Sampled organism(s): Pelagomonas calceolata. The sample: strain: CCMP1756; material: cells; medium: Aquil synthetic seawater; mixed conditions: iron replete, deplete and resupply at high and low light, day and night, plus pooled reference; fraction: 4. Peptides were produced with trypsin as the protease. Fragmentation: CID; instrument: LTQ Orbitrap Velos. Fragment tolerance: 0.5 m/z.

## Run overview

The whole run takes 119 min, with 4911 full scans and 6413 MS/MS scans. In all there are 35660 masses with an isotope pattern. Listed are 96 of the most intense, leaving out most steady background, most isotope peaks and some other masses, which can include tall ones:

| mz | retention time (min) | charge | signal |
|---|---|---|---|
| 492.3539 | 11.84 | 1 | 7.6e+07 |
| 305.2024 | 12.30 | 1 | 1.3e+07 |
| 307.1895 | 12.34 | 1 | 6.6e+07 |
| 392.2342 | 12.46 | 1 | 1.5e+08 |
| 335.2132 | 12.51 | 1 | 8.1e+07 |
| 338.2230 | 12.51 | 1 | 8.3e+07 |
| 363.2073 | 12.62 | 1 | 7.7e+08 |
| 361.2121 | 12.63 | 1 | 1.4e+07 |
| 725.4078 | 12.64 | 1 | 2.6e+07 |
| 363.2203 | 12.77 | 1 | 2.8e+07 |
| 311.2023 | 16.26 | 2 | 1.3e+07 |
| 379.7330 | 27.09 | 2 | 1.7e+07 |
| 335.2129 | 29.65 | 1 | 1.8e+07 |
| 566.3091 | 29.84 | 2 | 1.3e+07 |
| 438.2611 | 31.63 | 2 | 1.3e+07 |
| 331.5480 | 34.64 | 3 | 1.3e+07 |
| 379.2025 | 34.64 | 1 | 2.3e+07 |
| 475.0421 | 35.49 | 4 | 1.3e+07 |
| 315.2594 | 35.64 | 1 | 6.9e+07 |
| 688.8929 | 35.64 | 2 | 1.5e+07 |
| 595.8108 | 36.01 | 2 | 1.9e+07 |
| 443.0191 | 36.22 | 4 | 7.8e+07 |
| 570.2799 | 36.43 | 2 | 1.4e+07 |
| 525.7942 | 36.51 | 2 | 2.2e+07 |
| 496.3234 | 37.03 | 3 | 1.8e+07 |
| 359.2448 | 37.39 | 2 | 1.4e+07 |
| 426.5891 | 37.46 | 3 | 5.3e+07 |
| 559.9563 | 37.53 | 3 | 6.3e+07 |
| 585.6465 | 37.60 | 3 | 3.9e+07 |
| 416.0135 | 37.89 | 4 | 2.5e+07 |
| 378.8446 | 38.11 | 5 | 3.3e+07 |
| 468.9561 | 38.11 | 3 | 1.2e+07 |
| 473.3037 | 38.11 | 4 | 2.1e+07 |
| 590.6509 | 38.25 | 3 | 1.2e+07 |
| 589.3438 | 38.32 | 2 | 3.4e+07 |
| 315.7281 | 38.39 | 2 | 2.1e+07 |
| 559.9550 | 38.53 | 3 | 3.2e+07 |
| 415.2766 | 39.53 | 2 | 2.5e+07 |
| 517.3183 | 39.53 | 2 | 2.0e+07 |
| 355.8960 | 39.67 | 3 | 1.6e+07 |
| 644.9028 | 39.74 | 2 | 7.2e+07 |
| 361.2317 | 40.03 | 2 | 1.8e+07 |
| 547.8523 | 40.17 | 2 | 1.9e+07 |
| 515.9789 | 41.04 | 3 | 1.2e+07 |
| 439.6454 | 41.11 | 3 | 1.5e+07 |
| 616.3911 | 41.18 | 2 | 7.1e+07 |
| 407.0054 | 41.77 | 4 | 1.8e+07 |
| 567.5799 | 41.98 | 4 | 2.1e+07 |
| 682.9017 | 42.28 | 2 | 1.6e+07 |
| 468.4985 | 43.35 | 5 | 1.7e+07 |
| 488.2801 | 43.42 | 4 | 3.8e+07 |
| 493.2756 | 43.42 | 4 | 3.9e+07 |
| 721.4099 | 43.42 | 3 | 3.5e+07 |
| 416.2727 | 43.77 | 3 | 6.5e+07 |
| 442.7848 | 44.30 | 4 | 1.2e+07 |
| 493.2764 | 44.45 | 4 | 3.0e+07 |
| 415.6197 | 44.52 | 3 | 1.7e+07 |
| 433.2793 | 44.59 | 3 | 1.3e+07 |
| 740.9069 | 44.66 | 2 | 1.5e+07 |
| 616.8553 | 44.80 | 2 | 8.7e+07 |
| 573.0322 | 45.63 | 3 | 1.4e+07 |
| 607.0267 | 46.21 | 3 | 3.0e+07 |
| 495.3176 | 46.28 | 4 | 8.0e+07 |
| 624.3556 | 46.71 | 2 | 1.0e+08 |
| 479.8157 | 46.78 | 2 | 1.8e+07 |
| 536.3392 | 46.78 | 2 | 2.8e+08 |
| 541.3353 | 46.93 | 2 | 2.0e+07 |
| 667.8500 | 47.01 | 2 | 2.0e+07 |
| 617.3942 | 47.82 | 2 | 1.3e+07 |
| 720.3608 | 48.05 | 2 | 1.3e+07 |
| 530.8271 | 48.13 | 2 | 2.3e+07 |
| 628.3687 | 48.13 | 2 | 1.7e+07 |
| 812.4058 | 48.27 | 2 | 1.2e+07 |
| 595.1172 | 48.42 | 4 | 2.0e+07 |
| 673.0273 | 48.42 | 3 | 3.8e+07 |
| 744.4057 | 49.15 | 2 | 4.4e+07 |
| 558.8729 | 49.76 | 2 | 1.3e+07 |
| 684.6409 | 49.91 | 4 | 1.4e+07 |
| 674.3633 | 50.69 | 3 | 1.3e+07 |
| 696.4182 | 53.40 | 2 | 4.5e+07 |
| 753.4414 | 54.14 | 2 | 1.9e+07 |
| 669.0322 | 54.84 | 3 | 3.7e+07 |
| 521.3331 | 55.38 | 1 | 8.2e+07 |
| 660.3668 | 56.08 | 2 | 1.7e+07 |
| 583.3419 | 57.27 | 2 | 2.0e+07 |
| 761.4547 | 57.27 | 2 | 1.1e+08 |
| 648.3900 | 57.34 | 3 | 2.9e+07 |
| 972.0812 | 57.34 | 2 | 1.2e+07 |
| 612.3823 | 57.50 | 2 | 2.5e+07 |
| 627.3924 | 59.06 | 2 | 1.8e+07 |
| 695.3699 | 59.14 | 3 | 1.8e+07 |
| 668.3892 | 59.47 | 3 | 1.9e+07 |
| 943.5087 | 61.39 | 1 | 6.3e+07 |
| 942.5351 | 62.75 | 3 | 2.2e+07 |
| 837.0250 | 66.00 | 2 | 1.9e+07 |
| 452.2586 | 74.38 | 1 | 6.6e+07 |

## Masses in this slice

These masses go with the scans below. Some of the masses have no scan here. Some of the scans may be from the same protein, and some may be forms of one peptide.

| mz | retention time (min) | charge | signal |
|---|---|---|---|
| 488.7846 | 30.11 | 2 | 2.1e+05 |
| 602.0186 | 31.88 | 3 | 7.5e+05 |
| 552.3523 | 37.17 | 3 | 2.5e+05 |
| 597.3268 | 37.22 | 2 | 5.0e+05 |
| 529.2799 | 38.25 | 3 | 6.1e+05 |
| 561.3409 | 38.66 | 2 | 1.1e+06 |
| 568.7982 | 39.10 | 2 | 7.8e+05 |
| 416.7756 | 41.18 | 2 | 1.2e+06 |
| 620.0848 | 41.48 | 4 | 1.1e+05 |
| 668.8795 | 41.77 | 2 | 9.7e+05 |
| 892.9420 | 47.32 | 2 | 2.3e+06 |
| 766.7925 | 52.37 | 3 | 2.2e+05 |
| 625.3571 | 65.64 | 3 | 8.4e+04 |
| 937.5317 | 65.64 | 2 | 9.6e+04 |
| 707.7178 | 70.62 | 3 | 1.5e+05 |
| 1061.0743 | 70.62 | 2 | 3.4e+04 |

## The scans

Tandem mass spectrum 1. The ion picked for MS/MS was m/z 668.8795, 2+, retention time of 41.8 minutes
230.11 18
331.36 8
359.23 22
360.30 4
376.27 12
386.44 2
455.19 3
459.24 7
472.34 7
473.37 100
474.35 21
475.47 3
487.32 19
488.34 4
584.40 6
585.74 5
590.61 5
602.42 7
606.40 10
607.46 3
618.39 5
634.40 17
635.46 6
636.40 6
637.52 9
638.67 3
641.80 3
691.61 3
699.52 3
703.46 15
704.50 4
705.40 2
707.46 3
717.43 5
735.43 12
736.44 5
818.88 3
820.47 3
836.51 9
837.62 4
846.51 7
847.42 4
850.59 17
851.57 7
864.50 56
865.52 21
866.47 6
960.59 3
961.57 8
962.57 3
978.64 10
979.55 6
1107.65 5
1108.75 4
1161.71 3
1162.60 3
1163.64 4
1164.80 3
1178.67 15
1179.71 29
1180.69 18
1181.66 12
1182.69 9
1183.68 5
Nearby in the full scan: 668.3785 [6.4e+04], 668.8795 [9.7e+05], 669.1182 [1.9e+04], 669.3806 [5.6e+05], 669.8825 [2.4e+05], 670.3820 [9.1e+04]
Annotation: y1 +K[TMT6plex] at 376.27 | y2 +P at 473.37 | y3 +E at 602.42 | y4 +T at 703.46 | y5 +F at 850.59 | y6 +Q at 978.64 | b1 +[TMT6plex]-E at 359.23 | b2 +Q at 487.32 | b3 +F at 634.40 | b4 +T at 735.43 | b5 +E at 864.50 | b6 +P at 961.57 | y3-18 at 584.40 | y6-18 at 960.59 | b4-18 at 717.43 | b5-18 at 846.51 | a1 at 331.36 | a2 at 459.24 | a3 at 606.40 | a4 at 707.46 | a5 at 836.51 | b1 isotope at 360.30 | y2 isotope at 474.35 | b2 isotope at 488.34 | b3 isotope at 635.46 | y4 isotope at 704.50 | b4 isotope at 736.44 | y5 isotope at 851.57 | b5 isotope at 865.52 | b6 isotope at 962.57 | y6 isotope at 979.55
Leading candidate: [TMT6plex]-EQFTEPK[TMT6plex] - 99%
Protein: Poly [ADP-ribose] polymerase (PECAL_1P27270, A0A8J2WS60)

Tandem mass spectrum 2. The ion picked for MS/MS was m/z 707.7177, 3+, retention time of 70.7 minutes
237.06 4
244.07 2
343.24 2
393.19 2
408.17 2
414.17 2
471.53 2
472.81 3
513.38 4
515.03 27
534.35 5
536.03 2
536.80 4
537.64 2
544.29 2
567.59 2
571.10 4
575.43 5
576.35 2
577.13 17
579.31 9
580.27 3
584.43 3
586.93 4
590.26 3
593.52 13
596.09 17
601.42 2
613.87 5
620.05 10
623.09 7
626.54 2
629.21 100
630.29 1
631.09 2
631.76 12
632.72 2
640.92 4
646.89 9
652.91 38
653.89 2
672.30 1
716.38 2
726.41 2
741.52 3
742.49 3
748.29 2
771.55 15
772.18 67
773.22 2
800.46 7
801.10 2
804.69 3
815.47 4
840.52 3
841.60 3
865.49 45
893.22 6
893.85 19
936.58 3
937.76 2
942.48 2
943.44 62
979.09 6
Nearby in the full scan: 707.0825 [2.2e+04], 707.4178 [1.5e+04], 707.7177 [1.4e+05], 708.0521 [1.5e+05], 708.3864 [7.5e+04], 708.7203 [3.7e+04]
Annotation: y2 +AF at 237.06 | y4 +GV at 393.19 | y6 +GE at 579.31 | y7 +K[TMT6plex] at 936.58 | b4 at 716.38 | b5 +V at 815.47 | b7^2+ +EQ at 536.80 | b8^2+ +L at 593.52 | b9^2+ +K[TMT6plex] at 772.18 | b10^2+ +G at 800.46 | b12^2+ +EG at 893.85 | b13^2+ +V at 943.44 | y6 isotope at 580.27 | y7 isotope at 937.76
Leading candidate: [TMT6plex]-ANDWVEQLK[TMT6plex]GEGVAF - 99%
Protein: Flavodoxin-like domain-containing protein (PECAL_2P09100, A0A8J2WVX7)

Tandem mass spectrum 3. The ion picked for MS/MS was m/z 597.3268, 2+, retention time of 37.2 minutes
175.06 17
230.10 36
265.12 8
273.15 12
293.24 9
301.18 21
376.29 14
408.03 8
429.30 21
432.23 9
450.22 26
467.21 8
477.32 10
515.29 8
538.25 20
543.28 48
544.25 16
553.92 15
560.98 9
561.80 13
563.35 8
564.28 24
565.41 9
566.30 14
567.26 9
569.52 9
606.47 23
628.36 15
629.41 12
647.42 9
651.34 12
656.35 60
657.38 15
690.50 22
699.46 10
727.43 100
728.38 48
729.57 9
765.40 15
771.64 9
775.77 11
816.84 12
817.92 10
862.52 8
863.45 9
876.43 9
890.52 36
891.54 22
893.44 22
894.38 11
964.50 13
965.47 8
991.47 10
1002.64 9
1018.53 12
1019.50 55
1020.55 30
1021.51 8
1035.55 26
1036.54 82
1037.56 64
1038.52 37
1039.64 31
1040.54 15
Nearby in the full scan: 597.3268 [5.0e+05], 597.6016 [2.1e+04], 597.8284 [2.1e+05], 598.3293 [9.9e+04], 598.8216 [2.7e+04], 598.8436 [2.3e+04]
Annotation: y1 +R at 175.06 | y3 +YE at 467.21 | y4 +A at 538.25 | y5 +L at 651.34 | y6 +N at 765.40 | y7 +Q at 893.44 | b1 +[TMT6plex]-A at 301.18 | b2 +Q at 429.30 | b3 +N at 543.28 | b4 +L at 656.35 | b5 +A at 727.43 | b6 +Y at 890.52 | b7 +E at 1019.50 | y3-17 at 450.22 | y7-17 at 876.43 | a1 at 273.15 | a3 at 515.29 | a4 at 628.36 | a5 at 699.46 | a6 at 862.52 | b3 isotope at 544.25 | b4 isotope at 657.38 | b5 isotope at 728.38 | b6 isotope at 891.54 | y7 isotope at 894.38 | b7 isotope at 1020.55
Leading candidate: [TMT6plex]-AQNLAYER - 99%
Protein: RRM domain-containing protein (PCAL00307_LOCUS21643, A0A7S4EDR3)

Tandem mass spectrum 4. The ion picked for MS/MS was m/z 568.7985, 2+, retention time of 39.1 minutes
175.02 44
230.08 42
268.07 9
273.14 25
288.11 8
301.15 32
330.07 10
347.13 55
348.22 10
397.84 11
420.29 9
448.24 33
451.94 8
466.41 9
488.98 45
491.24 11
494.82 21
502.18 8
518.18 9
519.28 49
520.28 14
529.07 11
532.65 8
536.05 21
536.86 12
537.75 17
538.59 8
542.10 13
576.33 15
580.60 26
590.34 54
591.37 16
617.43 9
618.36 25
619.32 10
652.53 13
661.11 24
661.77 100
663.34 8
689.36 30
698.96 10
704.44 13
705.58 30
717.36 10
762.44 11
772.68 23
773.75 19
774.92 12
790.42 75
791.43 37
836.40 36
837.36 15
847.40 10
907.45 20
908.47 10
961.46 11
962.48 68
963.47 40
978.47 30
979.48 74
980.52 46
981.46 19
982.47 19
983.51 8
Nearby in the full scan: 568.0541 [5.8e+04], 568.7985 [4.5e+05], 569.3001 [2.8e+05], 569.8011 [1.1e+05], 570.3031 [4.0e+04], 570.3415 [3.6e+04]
Annotation: y1 +R at 175.02 | y3 +GD at 347.13 | y6 +AAE at 618.36 | y7 +A at 689.36 | y8 +F at 836.40 | b1 +[TMT6plex]-A at 301.15 | b2 +F at 448.24 | b3 +A at 519.28 | b4 +A at 590.34 | b6 +AE at 790.42 | b7 +G at 847.40 | b8 +D at 962.48 | a2 at 420.29 | a3 at 491.24 | a6 at 762.44 | y2-17 or a1 at 273.14 | b3 isotope at 520.28 | b4 isotope at 591.37 | y6 isotope at 619.32 | b6 isotope at 791.43 | y8 isotope at 837.36 | b8 isotope at 963.47
Leading candidate: [TMT6plex]-AFAAAEGDR - 99%
Protein: OmpA-like domain-containing protein (PECAL_1P18280, A0A8J2SBL1)

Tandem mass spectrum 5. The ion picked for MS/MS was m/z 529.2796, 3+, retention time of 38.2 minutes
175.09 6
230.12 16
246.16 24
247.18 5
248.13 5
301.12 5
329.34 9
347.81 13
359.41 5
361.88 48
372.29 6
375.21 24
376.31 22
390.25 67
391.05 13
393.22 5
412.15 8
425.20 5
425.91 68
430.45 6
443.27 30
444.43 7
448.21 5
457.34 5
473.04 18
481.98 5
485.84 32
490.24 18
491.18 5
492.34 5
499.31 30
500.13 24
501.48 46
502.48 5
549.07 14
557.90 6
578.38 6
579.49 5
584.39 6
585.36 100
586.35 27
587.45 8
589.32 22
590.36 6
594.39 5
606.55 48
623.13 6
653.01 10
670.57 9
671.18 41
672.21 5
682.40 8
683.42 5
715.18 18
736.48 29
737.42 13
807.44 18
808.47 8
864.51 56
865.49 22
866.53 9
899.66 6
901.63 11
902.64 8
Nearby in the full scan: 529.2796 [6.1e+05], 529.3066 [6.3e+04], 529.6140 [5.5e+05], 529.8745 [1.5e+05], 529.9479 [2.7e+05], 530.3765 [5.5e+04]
Annotation: y1 +R at 175.09 | y2 +A at 246.16 | y3 +E at 375.21 | y4 +D at 490.24 | y5 +V at 589.32 | y6 +F at 736.48 | y7 +A at 807.44 | y8 +G at 864.51 | y9^2+ +H at 501.48 | b1 +[TMT6plex]-A at 301.12 | b2 +A at 372.29 | b3 +A at 443.27 | b5 +AA at 585.36 | b6^2+ +H at 361.88 | b7^2+ +G at 390.25 | b8^2+ +A at 425.91 | b9^2+ +F at 499.31 | b10^2+ +V at 549.07 | b11^2+ +D at 606.55 | b12^2+ +E at 671.18 | b3 isotope at 444.43 | y4 isotope at 491.18 | b5 isotope at 586.35 | y5 isotope at 590.36 | y6 isotope at 737.42 | y7 isotope at 808.47 | y8 isotope at 865.49
Leading candidate: [TMT6plex]-AAAAAHGAFVDEAR - 99%
Protein: WWE domain-containing protein (PCAL00307_LOCUS4439, A0A7S3ZNS1)

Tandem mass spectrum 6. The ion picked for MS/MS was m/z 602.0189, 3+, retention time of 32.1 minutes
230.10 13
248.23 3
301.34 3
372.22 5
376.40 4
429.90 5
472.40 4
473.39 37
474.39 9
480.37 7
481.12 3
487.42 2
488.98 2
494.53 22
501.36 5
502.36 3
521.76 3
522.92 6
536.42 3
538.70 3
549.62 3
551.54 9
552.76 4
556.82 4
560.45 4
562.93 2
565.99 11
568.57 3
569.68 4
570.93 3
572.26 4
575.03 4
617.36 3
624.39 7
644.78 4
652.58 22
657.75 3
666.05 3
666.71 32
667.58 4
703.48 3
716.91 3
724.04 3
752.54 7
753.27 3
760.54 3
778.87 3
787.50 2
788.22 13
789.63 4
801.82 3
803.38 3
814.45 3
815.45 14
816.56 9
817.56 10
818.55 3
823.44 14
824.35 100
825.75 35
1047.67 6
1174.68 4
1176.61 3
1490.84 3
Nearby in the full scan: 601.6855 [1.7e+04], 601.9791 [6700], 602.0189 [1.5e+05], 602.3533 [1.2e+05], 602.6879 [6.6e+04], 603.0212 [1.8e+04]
Annotation: y1 +K[TMT6plex] at 376.40 | y2 +P at 473.39 | y4 +TE at 703.48 | y5 +G at 760.54 | y6 +G at 817.56 | y8^2+ +K[TMT6plex]E at 652.58 | y9^2+ +E at 716.91 | y10^2+ +A at 752.54 | b1 +[TMT6plex]-A at 301.34 | b3 +AE at 501.36 | b5^2+ +K[TMT6plex]E at 494.53 | b6^2+ +G at 522.92 | b7^2+ +G at 551.54 | b9^2+ +TE at 666.71 | y2 isotope at 474.39 | y6 isotope at 818.55
Leading candidate: [TMT6plex]-AAEK[TMT6plex]EGGTEPK[TMT6plex] - 99%
Protein: RRM domain-containing protein (PCAL00307_LOCUS21643, A0A7S4EDR3)

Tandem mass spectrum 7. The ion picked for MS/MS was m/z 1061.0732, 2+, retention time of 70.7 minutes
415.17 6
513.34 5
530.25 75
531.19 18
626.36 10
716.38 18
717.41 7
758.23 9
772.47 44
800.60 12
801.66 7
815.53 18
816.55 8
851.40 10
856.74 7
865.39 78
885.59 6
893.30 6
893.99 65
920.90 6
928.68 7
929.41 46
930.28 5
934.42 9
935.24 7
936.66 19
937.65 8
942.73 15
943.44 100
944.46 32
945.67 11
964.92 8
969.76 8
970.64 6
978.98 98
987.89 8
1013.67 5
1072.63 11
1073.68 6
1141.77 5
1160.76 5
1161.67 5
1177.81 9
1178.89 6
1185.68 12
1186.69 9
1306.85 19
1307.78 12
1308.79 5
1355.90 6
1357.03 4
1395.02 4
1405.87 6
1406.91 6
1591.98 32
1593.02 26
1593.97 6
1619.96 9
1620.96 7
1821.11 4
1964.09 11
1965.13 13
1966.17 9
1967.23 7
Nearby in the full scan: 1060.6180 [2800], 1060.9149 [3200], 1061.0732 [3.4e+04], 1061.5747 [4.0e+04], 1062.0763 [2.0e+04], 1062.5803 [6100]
The same neutral mass as scan 2, in a different charge state and at about the same time. Recurring here: that scan's b4, b5, b10^2+, b13^2+ and y7.
Annotation: y7 at 936.66 | y9 +QL at 1177.81 | y10 +E at 1306.85 | y11 +V at 1405.87 | y12 +W at 1591.98 | y14 +ND at 1821.11 | b3 +[TMT6plex]-AND at 530.25 | b4 +W at 716.38 | b5 +V at 815.53 | b7 +EQ at 1072.63 | b8 +L at 1185.68 | b10^2+ +K[TMT6plex]G at 800.60 | b11^2+ +E at 865.39 | b13^2+ +GV at 943.44 | b14^2+ +A at 978.98 | y9-17 at 1160.76 | b3-17 at 513.34 | b3 isotope at 531.19 | b4 isotope at 717.41 | b5 isotope at 816.55 | y7 isotope at 937.65 | b7 isotope at 1073.68 | y9 isotope at 1178.89 | b8 isotope at 1186.69 | y10 isotope at 1307.78 | y11 isotope at 1406.91 | y12 isotope at 1593.02
Leading candidate: [TMT6plex]-ANDWVEQLK[TMT6plex]GEGVAF - 99%
Protein: Flavodoxin-like domain-containing protein (PECAL_2P09100, A0A8J2WVX7)

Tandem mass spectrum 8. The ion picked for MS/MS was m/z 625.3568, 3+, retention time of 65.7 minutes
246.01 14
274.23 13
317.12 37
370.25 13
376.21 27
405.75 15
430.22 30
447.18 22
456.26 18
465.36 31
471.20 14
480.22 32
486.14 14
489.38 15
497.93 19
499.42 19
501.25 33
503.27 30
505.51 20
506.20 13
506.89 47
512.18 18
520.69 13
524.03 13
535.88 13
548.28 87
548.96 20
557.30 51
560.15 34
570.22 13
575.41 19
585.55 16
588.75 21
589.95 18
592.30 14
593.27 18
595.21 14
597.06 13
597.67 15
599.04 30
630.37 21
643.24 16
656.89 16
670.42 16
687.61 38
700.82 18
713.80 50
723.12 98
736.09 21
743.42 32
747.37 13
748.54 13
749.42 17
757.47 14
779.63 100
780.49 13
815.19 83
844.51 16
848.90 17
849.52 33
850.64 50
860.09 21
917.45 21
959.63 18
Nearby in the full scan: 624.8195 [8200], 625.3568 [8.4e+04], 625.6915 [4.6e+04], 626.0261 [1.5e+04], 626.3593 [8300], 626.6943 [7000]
Annotation: y2 +AR at 246.01 | y3 +A at 317.12 | y4 +L at 430.22 | y5 +A at 501.25 | y6 +E at 630.37 | y7 +L at 743.42 | y8 +T at 844.51 | y10^2+ +TT at 524.03 | b3 +[TMT6plex]-QAG at 486.14 | b5 +LA at 670.42 | b6 +S at 757.47 | b8^2+ +AT at 465.36 | b12^2+ at 687.61 | b14^2+ +AL at 779.63 | b15^2+ +A at 815.19 | b16^2+ +A at 850.64 | b9-18^2+ at 506.89 | b10-18^2+ at 557.30 | b13-18^2+ at 713.80 | b13^2+ or y15^2+ at 723.12
Leading candidate: [TMT6plex]-QAGLASATTTLEALAAR - 99%
Protein: Damage-control phosphatase ARMT1-like metal-binding domain-containing protein (PCAL00307_LOCUS6745, A0A7S4E5W3)

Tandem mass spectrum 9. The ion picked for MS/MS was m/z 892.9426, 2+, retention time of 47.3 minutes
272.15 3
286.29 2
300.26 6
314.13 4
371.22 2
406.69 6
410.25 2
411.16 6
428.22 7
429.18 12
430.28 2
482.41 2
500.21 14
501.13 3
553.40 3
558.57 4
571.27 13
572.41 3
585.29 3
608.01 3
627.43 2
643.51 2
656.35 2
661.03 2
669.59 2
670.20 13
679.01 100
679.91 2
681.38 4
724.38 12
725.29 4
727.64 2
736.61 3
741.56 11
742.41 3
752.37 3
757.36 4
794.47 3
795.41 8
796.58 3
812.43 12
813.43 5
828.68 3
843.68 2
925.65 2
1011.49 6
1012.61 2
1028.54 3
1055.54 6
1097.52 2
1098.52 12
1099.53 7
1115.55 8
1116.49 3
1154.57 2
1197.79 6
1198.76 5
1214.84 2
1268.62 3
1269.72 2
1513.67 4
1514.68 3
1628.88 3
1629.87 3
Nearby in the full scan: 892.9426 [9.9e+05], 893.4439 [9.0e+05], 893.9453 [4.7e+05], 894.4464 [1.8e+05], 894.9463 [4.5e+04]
Annotation: y2 +PR at 272.15 | y3 +R at 428.22 | y6 +PSE at 741.56 | y7 +A at 812.43 | y9 +SE at 1028.54 | y10 +S at 1115.55 | y12^2+ +AV at 643.51 | y13^2+ +A at 679.01 | b3 +[Acetyl]-SAL at 314.13 | b4 +D at 429.18 | b5 +A at 500.21 | b6 +A at 571.27 | b7 +V at 670.20 | b8 +S at 757.36 | b15 at 1513.67 | y3-18 at 410.25 | y6-17 at 724.38 | y7-18 at 794.47 | y7-17 at 795.41 | y9-17 at 1011.49 | y10-18 at 1097.52 | y10-17 at 1098.52 | y12-17 at 1268.62 | a3 at 286.29 | b4 isotope at 430.28 | b5 isotope at 501.13 | b6 isotope at 572.41 | y6-17 isotope at 725.29 | y6 isotope at 742.41 | y7-17 isotope at 796.58 | y7 isotope at 813.43 | y9-17 isotope at 1012.61 | y10-17 isotope at 1099.53 | y10 isotope at 1116.49 | y12-17 isotope at 1269.72 | b15 isotope at 1514.68
Leading candidate: [Acetyl]-SALDAAVSSEAPSERPR - 99%
Protein: RRM domain-containing protein (PCAL00307_LOCUS21643, A0A7S4EDR3)

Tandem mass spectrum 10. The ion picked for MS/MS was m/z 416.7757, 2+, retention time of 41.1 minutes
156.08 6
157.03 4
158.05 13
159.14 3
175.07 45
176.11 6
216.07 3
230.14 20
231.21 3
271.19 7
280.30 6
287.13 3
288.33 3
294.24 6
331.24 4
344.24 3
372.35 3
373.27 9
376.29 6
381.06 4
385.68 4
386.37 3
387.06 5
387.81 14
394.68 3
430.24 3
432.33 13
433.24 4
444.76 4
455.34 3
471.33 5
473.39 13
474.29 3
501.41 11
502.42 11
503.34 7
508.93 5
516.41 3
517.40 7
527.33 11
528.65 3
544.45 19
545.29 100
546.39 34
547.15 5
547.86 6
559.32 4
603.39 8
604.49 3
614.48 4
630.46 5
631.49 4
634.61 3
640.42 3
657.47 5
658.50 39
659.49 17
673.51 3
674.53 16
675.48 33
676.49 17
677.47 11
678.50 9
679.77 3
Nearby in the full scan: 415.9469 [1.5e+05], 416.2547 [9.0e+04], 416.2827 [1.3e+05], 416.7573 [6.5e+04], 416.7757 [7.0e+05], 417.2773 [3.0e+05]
Annotation: no assignments
Leading candidate: no confident match

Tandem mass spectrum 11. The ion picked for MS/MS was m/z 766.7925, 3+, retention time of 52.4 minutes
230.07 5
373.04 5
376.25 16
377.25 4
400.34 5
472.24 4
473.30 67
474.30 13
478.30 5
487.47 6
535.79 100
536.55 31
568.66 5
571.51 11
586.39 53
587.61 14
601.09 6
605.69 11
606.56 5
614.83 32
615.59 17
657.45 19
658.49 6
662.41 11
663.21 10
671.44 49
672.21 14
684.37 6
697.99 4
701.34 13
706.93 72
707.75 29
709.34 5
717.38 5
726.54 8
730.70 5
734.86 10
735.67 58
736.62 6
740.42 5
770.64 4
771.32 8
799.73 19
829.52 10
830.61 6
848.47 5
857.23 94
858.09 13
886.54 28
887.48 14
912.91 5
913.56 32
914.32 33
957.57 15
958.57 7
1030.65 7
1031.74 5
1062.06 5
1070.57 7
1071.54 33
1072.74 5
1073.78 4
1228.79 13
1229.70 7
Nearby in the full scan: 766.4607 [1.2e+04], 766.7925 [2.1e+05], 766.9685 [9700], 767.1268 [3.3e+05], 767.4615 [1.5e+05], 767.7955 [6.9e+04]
Annotation: y1 +K[TMT6plex] at 376.25 | y2 +P at 473.30 | y3 +L at 586.39 | y4 +D at 701.34 | y6 +AG at 829.52 | y7 +G at 886.54 | y8 +A at 957.57 | b5^2+ at 478.30 | b7^2+ +DA at 571.51 | b9^2+ +SL at 671.44 | b10^2+ +A at 706.93 | b11^2+ +G at 735.67 | b12^2+ +A at 771.32 | b13^2+ +G at 799.73 | b14^2+ +D at 857.23 | b15^2+ +L at 913.56 | y4-17 at 684.37 | y5-18 at 740.42 | b9-18^2+ at 662.41 | b10-18^2+ at 697.99 | b11-18^2+ at 726.54 | y9^2+ or b6^2+ at 535.79 | y11^2+ or b8^2+ at 614.83 | b8 or y11 at 1228.79 | y1 isotope at 377.25 | y2 isotope at 474.30 | y6 isotope at 830.61 | y7 isotope at 887.48 | y8 isotope at 958.57
Leading candidate: [TMT6plex]-TGK[TMT6plex]PLDASLAGAGDLPK[TMT6plex] - 99%
Protein: WHEP-TRS domain-containing protein (PECAL_3P10400, A0A8J2SPC8)

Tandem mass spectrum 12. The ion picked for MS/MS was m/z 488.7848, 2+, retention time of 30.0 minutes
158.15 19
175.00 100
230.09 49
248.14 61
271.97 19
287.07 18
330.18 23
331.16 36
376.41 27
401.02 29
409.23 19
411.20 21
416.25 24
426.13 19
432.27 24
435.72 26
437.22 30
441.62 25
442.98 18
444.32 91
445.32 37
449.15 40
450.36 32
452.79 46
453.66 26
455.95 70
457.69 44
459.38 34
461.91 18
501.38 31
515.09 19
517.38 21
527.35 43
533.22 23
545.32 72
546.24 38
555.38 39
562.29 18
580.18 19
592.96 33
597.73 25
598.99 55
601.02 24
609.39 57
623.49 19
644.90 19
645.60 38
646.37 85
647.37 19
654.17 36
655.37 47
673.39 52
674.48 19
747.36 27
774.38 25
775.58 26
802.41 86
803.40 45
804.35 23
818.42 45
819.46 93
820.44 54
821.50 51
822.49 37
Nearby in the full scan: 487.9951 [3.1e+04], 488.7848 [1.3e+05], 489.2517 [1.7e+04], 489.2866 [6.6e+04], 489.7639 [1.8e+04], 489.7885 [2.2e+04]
Annotation: no assignments
Leading candidate: not identified

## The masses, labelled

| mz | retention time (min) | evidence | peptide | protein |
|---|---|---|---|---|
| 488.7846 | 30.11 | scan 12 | not assigned | - |
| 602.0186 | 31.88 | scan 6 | [TMT6plex]-AAEK[TMT6plex]EGGTEPK[TMT6plex] | RRM domain-containing protein (A0A7S4EDR3) |
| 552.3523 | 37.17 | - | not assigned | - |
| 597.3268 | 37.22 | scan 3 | [TMT6plex]-AQNLAYER | RRM domain-containing protein (A0A7S4EDR3) |
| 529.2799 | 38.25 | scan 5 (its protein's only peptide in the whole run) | [TMT6plex]-AAAAAHGAFVDEAR | WWE domain-containing protein (A0A7S3ZNS1) (rests on one peptide) |
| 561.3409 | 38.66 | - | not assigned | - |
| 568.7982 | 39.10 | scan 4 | [TMT6plex]-AFAAAEGDR | OmpA-like domain-containing protein (A0A8J2SBL1) |
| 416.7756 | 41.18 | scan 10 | not assigned | - |
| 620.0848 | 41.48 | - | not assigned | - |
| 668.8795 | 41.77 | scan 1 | [TMT6plex]-EQFTEPK[TMT6plex] | Poly [ADP-ribose] polymerase (A0A8J2WS60) |
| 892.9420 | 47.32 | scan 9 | [Acetyl]-SALDAAVSSEAPSERPR | RRM domain-containing protein (A0A7S4EDR3) |
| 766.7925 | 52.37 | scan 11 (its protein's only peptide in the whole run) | [TMT6plex]-TGK[TMT6plex]PLDASLAGAGDLPK[TMT6plex] | WHEP-TRS domain-containing protein (A0A8J2SPC8) (rests on one peptide) |
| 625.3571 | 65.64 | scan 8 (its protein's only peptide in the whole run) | [TMT6plex]-QAGLASATTTLEALAAR | Damage-control phosphatase ARMT1-like metal-binding domain-containing protein (A0A7S4E5W3) (rests on one peptide) |
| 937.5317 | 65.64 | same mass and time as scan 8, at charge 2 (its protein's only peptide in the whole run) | [TMT6plex]-QAGLASATTTLEALAAR | Damage-control phosphatase ARMT1-like metal-binding domain-containing protein (A0A7S4E5W3) (rests on one peptide) |
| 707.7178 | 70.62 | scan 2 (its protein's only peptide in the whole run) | [TMT6plex]-ANDWVEQLK[TMT6plex]GEGVAF | Flavodoxin-like domain-containing protein (A0A8J2WVX7) (rests on one peptide) |
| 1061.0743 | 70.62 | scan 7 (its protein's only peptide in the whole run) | [TMT6plex]-ANDWVEQLK[TMT6plex]GEGVAF | Flavodoxin-like domain-containing protein (A0A8J2WVX7) (rests on one peptide) |

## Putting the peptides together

- Scans 3, 6 and 9: 3 peptides of RRM domain-containing protein (PCAL00307_LOCUS21643, A0A7S4EDR3). These scans cover residues 33-49, 157-164 and 171-181 of its 360 residues.